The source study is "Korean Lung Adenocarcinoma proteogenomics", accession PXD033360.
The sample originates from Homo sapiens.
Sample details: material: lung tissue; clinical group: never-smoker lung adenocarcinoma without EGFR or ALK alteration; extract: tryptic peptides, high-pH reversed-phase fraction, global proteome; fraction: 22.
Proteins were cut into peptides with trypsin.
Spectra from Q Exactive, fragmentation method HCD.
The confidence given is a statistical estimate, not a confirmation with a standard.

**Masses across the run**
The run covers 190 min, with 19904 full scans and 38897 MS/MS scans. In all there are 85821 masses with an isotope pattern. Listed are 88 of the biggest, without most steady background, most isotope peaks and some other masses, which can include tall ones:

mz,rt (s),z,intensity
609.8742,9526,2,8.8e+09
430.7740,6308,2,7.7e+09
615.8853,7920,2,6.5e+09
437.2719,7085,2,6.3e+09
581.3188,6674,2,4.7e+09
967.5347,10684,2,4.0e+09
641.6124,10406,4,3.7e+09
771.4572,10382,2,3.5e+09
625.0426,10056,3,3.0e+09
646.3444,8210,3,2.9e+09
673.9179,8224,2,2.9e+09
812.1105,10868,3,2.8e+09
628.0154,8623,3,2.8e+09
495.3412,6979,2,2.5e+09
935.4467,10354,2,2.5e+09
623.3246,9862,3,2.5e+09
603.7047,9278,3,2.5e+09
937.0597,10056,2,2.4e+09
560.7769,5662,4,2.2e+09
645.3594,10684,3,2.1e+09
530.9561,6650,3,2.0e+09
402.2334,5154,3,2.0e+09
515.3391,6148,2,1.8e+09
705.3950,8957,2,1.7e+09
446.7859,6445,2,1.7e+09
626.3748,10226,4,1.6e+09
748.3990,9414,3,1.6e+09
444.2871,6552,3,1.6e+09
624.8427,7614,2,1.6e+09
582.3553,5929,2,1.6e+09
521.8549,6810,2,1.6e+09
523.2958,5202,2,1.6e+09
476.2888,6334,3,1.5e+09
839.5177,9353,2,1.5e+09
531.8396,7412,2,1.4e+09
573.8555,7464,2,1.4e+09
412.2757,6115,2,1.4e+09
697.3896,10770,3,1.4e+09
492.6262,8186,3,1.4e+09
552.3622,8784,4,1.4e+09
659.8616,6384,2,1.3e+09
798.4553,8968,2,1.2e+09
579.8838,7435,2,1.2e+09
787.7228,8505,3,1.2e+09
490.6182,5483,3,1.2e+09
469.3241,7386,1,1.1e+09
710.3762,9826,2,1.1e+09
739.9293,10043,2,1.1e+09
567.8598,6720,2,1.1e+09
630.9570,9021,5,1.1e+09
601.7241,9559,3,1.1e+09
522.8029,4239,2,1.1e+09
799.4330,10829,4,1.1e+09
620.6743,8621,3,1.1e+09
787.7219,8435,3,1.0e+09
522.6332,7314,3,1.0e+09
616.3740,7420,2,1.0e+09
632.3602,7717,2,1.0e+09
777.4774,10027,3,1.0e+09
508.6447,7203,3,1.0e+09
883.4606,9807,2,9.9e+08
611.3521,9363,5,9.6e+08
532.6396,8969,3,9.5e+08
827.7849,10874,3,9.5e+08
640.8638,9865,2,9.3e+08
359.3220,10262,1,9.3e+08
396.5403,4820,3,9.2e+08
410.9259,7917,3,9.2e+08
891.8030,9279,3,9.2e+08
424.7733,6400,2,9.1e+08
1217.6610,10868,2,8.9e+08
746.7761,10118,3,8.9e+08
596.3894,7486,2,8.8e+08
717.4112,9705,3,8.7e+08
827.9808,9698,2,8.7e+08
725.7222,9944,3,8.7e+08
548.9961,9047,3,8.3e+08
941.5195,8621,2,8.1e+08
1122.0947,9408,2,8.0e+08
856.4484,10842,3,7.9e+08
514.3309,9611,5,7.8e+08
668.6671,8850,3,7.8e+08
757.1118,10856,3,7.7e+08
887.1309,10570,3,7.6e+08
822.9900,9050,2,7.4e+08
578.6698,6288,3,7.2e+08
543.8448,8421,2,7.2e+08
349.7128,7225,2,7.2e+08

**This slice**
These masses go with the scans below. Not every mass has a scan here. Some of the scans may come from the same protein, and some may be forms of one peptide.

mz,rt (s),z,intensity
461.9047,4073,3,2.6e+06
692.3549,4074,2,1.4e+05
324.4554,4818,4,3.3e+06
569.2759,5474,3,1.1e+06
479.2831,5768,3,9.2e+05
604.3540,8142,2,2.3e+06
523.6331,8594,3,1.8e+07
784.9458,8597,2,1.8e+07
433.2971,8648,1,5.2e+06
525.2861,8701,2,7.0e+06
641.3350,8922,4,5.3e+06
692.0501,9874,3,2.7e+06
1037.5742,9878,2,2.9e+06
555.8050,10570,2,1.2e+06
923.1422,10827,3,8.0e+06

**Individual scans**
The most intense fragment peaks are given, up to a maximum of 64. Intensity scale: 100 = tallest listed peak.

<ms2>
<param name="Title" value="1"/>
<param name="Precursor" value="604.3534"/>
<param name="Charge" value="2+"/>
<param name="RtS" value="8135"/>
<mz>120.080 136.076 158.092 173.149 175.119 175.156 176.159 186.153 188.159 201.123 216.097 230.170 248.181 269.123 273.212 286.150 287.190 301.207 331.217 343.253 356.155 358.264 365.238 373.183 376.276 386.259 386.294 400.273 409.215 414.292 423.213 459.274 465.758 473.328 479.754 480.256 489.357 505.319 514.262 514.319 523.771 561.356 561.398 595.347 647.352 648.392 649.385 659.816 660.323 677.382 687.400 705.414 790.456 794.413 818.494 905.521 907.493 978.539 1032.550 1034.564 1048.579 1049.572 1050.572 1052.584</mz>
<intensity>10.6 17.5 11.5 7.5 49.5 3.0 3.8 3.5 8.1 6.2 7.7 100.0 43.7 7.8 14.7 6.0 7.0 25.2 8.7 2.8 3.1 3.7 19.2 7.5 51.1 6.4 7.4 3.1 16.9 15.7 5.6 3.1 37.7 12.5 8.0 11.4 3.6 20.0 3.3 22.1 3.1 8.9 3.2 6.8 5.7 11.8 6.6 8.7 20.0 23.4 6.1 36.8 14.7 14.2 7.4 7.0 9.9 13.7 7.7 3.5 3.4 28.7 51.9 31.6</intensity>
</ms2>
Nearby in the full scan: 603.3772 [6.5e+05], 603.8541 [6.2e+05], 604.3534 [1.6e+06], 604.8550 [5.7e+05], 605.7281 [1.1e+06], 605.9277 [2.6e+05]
Best match: (tmt)-AIFSGISQR (confidence 0.99)
From: Histone-lysine N-methyltransferase 2D (KMT2D, O14686)
Peak annotations:
230.170  tag ion
175.119  y1
705.414  b5
301.207  b1
414.292  b2
273.212  a1
794.413  y7
648.392  b4
158.092  y1-NH3
120.080  Imm-F
907.493  y8
561.356  b3
373.183  y3-NH3
386.294  a2
818.494  b6
905.521  b7
595.347  p-H2O 2+
687.400  b5-H2O
286.150  y2-NH3
647.352  y6

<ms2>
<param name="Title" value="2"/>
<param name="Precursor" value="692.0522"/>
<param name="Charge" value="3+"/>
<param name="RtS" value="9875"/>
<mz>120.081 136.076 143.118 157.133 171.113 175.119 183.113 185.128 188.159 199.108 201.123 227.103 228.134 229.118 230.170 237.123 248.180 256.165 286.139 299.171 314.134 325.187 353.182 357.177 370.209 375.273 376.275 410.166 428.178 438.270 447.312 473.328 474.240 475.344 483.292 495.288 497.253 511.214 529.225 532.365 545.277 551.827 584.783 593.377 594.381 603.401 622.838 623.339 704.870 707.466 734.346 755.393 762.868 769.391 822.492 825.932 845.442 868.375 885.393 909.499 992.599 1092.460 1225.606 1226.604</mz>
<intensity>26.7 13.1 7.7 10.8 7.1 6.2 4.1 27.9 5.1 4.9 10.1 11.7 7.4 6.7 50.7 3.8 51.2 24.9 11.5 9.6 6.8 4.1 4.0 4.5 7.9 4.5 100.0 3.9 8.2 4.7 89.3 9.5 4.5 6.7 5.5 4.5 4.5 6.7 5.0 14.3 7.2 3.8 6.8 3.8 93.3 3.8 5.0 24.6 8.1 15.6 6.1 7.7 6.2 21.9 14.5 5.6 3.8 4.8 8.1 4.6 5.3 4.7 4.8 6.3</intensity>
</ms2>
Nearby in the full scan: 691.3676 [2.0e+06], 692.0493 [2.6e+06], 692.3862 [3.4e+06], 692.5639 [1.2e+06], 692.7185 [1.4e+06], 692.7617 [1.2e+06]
Best match: LAALNPESNTAGLDIFAK(tmt) (confidence 0.98)
From: Chloride intracellular channel protein 1 (CLIC1, O00299)
Peak annotations:
376.275  y1
594.381  y3
447.312  y2
230.170  tag ion
185.128  b2
120.081  Imm-F
256.165  b3
707.466  y4
822.492  y5
227.103  internal PE
286.139  internal GLD
157.133  a2
201.123  internal LD-CO
299.171  internal ALN
428.178  internal NPES
370.209  internal AALN
143.118  internal GL-CO
228.134  internal LN
171.113  internal GL
314.134  internal PES
229.118  internal LD
483.292  b5
992.599  y7
529.225  internal PESNT
199.108  internal PE-CO
357.177  internal AGLD
325.187  internal LNP

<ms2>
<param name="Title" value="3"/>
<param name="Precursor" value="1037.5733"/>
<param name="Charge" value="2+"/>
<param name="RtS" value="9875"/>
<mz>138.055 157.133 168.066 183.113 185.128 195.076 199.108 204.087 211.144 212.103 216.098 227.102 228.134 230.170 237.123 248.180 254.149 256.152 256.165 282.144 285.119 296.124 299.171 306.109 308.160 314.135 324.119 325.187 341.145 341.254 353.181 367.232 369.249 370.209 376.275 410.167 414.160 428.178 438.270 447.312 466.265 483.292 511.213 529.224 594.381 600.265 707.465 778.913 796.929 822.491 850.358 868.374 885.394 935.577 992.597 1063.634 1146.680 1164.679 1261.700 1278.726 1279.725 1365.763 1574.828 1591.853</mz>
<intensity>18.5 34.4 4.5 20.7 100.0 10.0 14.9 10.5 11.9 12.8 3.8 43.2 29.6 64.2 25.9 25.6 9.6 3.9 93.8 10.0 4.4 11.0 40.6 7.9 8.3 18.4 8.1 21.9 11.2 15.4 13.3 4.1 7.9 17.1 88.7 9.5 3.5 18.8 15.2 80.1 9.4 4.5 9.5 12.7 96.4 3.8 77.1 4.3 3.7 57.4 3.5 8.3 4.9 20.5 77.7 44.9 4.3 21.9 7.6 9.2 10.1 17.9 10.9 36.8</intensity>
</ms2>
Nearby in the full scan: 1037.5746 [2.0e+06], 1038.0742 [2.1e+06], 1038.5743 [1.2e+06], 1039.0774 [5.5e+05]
The same neutral mass as scan 2, in a different charge state and at about the same time. Shared peaks include that scan's b3, b5, y1, y2, y3, y4, y5 and y7.
Best match: LAALNPESNTAGLDIFAK(tmt) (confidence 0.99)
From: Chloride intracellular channel protein 1 (CLIC1, O00299)
Peak annotations:
185.128  b2
594.381  y3
256.165  b3
376.275  y1
447.312  y2
992.597  y7
707.465  y4
230.170  tag ion
822.491  y5
1063.634  y8
227.102  internal PE
299.171  internal ALN
1591.853  y13
157.133  a2
228.134  internal LN
325.187  internal LNP
1164.679  y9
935.577  y6
428.178  internal NPES
314.135  internal PES
1365.763  y11
370.209  internal AALN
341.254  a4
199.108  internal PE-CO
212.103  internal NP
529.224  internal PESNT
341.145  internal NPE
296.124  internal PES-H2O
1574.828  y13-NH3
1279.725  y10 M+1
466.265  b5-NH3
1278.726  y10
369.249  b4
1261.700  y10-NH3
483.292  b5
1146.680  y9-H2O
600.265  internal PESNTA
216.098  internal NT

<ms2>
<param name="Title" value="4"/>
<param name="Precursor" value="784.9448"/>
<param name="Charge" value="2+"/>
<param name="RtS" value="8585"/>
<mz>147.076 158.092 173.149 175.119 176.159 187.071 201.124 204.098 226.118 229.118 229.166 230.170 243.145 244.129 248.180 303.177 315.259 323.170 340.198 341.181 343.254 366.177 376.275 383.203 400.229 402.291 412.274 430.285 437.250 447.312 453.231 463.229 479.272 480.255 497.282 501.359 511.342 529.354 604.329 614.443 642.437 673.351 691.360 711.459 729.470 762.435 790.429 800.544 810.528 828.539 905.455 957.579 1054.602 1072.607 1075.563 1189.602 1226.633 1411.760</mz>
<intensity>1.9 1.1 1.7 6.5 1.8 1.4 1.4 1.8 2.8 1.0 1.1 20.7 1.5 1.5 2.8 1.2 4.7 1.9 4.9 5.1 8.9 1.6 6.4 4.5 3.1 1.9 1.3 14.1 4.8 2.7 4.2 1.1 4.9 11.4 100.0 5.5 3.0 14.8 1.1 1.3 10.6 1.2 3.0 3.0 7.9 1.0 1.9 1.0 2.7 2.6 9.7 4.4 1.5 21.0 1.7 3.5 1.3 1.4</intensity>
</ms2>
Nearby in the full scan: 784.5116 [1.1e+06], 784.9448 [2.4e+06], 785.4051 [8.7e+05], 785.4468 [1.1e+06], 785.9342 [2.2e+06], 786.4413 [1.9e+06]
Best match: (tmt)-LSVISVEDPPQR (confidence 0.99)
From: Electron transfer flavoprotein subunit beta (ETFB, P38117)
Peak annotations:
497.282  y4
1072.607  b8
230.170  tag ion
529.354  b3
430.285  b2
480.255  y4-NH3
642.437  b4
343.254  b1
729.470  b5
175.119  y1
501.359  a3
479.272  y4-H2O
315.259  a1
383.203  y3-NH3
957.579  b7
400.229  y3
711.459  b5-H2O
511.342  b3-H2O
226.118  internal PQ
810.528  b6-H2O
828.539  b6
323.170  internal PPQ
402.291  a2
1054.602  b8-H2O
201.124  internal IS
614.443  a4
1226.633  y11
412.274  b2-H2O
303.177  y2
158.092  y1-NH3
229.118  internal VE
800.544  a6

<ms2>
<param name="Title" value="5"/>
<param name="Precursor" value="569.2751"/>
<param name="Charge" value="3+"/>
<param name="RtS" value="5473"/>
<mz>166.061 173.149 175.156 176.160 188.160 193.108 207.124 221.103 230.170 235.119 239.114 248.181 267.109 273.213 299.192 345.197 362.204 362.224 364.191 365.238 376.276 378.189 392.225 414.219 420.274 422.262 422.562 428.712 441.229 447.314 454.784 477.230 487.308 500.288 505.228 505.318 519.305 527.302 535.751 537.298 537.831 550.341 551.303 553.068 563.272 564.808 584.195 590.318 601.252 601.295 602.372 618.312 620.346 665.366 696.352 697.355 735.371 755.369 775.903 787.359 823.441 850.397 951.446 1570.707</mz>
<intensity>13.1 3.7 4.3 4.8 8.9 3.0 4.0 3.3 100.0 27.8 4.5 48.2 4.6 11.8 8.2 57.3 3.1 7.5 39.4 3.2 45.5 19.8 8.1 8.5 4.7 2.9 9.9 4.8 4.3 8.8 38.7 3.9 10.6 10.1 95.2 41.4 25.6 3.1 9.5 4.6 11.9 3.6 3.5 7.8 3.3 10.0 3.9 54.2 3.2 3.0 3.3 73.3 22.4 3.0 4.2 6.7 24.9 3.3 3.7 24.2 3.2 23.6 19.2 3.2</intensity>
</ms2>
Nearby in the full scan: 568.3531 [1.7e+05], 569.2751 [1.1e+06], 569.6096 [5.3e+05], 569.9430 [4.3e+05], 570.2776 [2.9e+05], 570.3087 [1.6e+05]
Best match: (tmt)-N(deam)C(cam)IHTDDDEK(tmt) (confidence 0.99)
From: Sulfide:quinone oxidoreductase, mitochondrial (SQOR, Q9Y6N5)
Peak annotations:
230.170  tag ion
505.228  b2
618.312  b3
345.197  b1
590.318  a3
376.276  y1
505.318  y2
735.371  y4
850.397  y5
620.346  y3
378.189  b4 2+
951.446  y6
487.308  y2-H2O
535.751  y7-H2O 2+
428.712  b5 2+
239.114  internal HT
477.230  a2
563.272  p-H2O 3+
755.369  b4
221.103  internal HT-H2O
601.252  b8 2+
601.295  y8 2+

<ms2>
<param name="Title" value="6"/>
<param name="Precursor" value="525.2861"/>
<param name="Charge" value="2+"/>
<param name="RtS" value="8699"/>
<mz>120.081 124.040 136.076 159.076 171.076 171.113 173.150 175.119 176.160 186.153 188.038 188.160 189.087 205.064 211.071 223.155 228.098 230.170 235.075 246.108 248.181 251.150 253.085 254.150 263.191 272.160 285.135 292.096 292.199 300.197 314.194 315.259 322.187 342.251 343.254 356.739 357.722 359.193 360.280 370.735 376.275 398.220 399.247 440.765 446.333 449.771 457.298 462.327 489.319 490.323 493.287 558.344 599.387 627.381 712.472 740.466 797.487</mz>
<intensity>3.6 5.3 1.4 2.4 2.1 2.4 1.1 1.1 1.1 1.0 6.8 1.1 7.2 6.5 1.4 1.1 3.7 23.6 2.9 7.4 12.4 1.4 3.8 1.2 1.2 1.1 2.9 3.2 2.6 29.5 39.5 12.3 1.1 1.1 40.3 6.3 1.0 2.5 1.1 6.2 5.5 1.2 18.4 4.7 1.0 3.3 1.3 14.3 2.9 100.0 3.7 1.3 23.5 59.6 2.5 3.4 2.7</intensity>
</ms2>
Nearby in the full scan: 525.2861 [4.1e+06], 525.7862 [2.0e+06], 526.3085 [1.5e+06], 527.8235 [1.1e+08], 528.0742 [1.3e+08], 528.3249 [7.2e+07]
Best match: (tmt)-LFHLGM(ox)S (confidence 0.95)
From: Sulfide:quinone oxidoreductase, mitochondrial (SQOR, Q9Y6N5)
Peak annotations:
490.323  b2
627.381  b3
343.254  b1
230.170  tag ion
599.387  a3
399.247  b5 2+
462.327  a2
315.259  a1
246.108  y3-CH4SO
189.087  y2-CH4SO
205.064  internal GM(ox)
370.735  b4 2+
253.085  y2
493.287  p-CH4SO 2+
120.081  Imm-F
740.466  b4
292.096  y3-H2O
285.135  internal FH
235.075  y2-H2O
797.487  b5
712.472  a4
359.193  y4-CH4SO
171.113  internal LG
251.150  internal HL
398.220  internal FHL
223.155  internal HL-CO

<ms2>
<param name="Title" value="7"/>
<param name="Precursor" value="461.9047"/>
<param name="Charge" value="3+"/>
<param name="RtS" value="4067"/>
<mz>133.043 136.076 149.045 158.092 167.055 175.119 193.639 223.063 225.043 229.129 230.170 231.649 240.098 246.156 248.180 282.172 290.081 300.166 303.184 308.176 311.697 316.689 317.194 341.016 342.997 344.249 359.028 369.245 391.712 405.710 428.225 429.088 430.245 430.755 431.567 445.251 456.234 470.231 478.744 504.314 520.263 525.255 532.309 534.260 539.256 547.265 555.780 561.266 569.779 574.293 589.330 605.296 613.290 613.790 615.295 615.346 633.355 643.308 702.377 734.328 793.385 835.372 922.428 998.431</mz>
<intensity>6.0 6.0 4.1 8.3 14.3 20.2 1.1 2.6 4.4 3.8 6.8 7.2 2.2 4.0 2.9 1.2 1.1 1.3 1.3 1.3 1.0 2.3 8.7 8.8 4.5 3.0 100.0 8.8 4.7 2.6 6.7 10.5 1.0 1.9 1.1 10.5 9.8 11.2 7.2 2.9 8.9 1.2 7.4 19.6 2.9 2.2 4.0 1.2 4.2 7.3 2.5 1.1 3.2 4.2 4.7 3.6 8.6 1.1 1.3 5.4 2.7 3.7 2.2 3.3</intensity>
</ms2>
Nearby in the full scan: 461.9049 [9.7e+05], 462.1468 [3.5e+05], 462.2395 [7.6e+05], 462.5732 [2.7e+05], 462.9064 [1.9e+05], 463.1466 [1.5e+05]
Best match: (tmt)-RYTC(cam)EQAAR (confidence 0.99)
From: Calcium/calmodulin-dependent protein kinase type 1D (CAMK1D, Q8IU85)
Peak annotations:
175.119  y1
534.260  b6 2+
470.231  b5 2+
445.251  y4
456.234  p-NH3 3+
317.194  y3
633.355  b3-NH3
158.092  y1-NH3
532.309  b2-NH3
574.293  y5
230.170  tag ion
428.225  y4-NH3
136.076  Imm-Y
133.043  Imm-C(cam)
734.328  y6
569.779  b7 2+
246.156  y2
229.129  y2-NH3
835.372  y7
998.431  y8
793.385  b4-NH3
405.710  b4 2+
316.689  b3-H2O 2+
922.428  b5-NH3
300.166  y3-NH3
525.255  b6-H2O 2+
561.266  b7-NH3 2+
193.639  b1 2+
605.296  b8 2+

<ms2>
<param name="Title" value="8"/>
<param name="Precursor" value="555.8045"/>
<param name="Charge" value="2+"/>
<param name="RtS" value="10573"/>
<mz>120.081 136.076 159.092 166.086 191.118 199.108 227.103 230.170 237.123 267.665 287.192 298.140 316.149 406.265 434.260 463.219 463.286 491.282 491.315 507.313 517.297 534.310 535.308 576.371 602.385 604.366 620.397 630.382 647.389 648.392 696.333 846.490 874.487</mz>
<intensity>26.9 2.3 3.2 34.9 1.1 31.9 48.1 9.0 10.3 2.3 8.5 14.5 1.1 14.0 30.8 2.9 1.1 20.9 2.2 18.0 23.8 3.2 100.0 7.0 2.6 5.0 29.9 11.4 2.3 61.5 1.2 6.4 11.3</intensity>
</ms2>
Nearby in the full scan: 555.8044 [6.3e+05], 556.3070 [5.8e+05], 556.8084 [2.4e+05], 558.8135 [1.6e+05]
Best match: (tmt)-GFTIPEAF (confidence 0.99)
From: Chloride intracellular channel protein 1 (CLIC1, O00299)
Peak annotations:
535.308  b3
648.392  b4
227.103  internal PE
166.086  y1
199.108  internal PE-CO
434.260  b2
620.397  a4
120.081  Imm-F
517.297  b3-H2O
507.313  a3
298.140  internal PEA
406.265  a2
630.382  b4-H2O
874.487  b6
237.123  y2
230.170  tag ion
287.192  b1
846.490  a6
463.219  y4

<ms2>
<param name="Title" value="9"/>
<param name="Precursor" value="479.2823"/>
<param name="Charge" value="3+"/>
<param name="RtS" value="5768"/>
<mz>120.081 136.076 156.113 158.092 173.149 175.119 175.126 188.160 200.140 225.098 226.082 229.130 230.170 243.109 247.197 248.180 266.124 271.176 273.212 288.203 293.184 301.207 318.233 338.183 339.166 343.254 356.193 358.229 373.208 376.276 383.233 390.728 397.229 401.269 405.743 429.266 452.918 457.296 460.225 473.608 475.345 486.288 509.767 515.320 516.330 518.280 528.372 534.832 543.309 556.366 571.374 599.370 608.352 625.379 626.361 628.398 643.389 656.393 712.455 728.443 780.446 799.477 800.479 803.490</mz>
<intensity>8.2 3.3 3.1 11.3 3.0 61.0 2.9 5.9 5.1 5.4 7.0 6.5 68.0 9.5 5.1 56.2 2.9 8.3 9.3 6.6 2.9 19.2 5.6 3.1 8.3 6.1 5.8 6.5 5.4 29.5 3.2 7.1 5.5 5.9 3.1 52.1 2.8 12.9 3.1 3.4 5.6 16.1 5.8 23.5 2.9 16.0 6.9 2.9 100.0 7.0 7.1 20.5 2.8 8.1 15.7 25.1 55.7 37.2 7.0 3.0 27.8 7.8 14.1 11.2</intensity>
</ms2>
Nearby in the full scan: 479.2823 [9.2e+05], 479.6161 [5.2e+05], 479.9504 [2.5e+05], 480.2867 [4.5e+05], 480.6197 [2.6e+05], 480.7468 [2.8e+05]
Best match: (tmt)-AQNLHQNLIR (confidence 0.99)
From: Integrin-linked kinase-associated serine/threonine phosphatase 2C (ILKAP, Q9H0C8)
Peak annotations:
543.309  b3
230.170  tag ion
175.119  y1
643.389  y5
429.266  b2
656.393  b4
780.446  y6
628.398  a4
301.207  b1
518.280  b7 2+
626.361  y5-NH3
158.092  y1-NH3
243.109  internal QN
273.212  a1
271.176  y2-NH3
390.728  y6 2+
288.203  y2
401.269  a2
356.193  internal QNL
509.767  b7-NH3 2+
397.229  b5 2+
473.608  p-NH3 3+
266.124  internal HQ

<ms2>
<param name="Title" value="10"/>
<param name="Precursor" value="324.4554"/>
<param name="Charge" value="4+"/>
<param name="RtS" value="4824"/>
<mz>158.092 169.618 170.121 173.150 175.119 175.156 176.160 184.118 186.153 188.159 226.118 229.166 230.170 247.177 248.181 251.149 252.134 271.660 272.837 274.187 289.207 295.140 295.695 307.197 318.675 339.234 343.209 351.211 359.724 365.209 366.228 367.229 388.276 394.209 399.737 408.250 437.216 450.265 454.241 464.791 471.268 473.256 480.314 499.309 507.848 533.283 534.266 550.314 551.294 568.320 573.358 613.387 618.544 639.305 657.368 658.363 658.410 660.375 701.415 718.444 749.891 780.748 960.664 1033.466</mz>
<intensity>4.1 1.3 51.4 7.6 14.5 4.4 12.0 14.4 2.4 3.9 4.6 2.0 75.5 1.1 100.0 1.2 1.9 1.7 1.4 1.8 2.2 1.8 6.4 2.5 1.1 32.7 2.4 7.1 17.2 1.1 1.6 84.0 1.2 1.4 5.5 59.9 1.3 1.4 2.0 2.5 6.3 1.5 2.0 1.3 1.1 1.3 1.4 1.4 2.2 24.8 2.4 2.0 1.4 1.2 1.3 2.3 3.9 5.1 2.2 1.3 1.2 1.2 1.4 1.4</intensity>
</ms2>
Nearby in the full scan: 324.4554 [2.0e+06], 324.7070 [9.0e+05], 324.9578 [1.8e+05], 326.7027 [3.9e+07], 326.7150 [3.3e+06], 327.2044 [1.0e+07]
Best match: (tmt)-HLPK(tmt)DAR (confidence 0.60); or none of these (confidence 0.40)
From: Alpha-protein kinase 2 (ALPK2, Q86TB3), if the peptide is right
Peak annotations:
367.229  b1
230.170  tag ion
408.250  y5 2+
339.234  a1
359.724  y4 2+
175.119  y1
184.118  b1 2+
351.211  y4-NH3 2+
399.737  y5-NH3 2+
158.092  y1-NH3
464.791  y6 2+
701.415  y4-NH3
480.314  b2
718.444  y4

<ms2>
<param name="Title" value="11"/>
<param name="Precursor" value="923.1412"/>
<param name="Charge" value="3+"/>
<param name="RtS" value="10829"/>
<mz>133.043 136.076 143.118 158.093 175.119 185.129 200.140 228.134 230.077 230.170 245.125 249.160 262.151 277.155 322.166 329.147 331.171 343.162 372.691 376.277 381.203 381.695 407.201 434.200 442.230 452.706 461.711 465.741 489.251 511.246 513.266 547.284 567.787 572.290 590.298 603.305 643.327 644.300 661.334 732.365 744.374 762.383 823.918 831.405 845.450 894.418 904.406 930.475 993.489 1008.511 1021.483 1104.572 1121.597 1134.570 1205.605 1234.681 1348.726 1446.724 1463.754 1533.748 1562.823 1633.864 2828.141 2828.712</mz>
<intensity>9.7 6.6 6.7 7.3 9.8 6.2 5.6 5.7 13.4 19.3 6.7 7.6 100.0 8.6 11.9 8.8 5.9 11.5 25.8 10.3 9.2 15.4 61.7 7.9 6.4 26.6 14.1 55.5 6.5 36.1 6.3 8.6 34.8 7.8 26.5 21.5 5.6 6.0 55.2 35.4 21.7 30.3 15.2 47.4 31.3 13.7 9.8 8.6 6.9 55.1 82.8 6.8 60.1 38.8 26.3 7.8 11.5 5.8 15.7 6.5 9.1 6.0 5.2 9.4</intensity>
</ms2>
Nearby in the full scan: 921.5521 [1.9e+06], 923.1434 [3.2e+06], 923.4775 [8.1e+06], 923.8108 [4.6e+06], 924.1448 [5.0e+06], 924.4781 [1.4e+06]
Best match: (tmt)-DGSTATC(cam)VLAVDNILYIANLGDSR (confidence 0.99)
From: Integrin-linked kinase-associated serine/threonine phosphatase 2C (ILKAP, Q9H0C8)
Peak annotations:
262.151  y2
1021.483  b8
1121.597  y10
661.334  b5
1008.511  y9
1134.570  b9
732.365  y7
845.450  y8
762.383  b6
590.298  b4
1205.605  b10
744.374  b6-H2O
230.170  tag ion
1463.754  y13
230.077  internal DN
343.162  internal DNI
1348.726  y12
904.406  b7-H2O
175.119  y1
133.043  Imm-C(cam)
1562.823  y14
329.147  internal VDN
277.155  internal LY
547.284  y5
434.200  y4
1234.681  y11
572.290  b4-H2O
249.160  internal LY-CO
158.093  y1-NH3
993.489  a8
1104.572  y10-NH3
245.125  y2-NH3
136.076  Imm-Y
1533.748  b13
489.251  b3
442.230  internal VDNI
185.129  internal LA
1633.864  y15
644.300  y6-NH3
331.171  y6 2+
1446.724  y13-NH3
228.134  internal NI
200.140  internal NI-CO
643.327  b5-H2O

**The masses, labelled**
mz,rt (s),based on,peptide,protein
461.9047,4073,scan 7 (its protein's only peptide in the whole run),(tmt)-RYTC(cam)EQAAR,CAMK1D (rests on one peptide)
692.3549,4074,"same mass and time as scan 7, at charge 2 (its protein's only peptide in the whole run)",(tmt)-RYTC(cam)EQAAR,CAMK1D (rests on one peptide)
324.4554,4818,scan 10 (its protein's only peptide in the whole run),(tmt)-HLPK(tmt)DAR (uncertain),"ALPK2, if the peptide is right (rests on one peptide)"
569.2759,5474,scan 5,(tmt)-N(deam)C(cam)IHTDDDEK(tmt),SQOR
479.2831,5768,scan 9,(tmt)-AQNLHQNLIR,ILKAP
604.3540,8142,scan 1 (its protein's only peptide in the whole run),(tmt)-AIFSGISQR,KMT2D (rests on one peptide)
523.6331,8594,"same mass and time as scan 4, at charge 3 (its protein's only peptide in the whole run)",(tmt)-LSVISVEDPPQR,ETFB (rests on one peptide)
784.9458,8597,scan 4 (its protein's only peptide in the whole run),(tmt)-LSVISVEDPPQR,ETFB (rests on one peptide)
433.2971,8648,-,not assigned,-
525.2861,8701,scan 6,(tmt)-LFHLGM(ox)S,SQOR
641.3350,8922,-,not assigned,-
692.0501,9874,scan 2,LAALNPESNTAGLDIFAK(tmt),CLIC1
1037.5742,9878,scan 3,LAALNPESNTAGLDIFAK(tmt),CLIC1
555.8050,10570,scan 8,(tmt)-GFTIPEAF,CLIC1
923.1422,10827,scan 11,(tmt)-DGSTATC(cam)VLAVDNILYIANLGDSR,ILKAP

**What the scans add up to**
- Scans 2, 3 and 8: 2 peptides of Chloride intracellular channel protein 1 (CLIC1, O00299). These scans cover residues 96-113 and 196-203 of its 241 residues.
- Scans 5 and 6: 2 peptides of Sulfide:quinone oxidoreductase, mitochondrial (SQOR, Q9Y6N5). These scans cover residues 126-135 and 444-450 of its 450 residues.
- Scans 9 and 11: 2 peptides of Integrin-linked kinase-associated serine/threonine phosphatase 2C (ILKAP, Q9H0C8). These scans cover residues 164-173 and 215-238 of its 392 residues.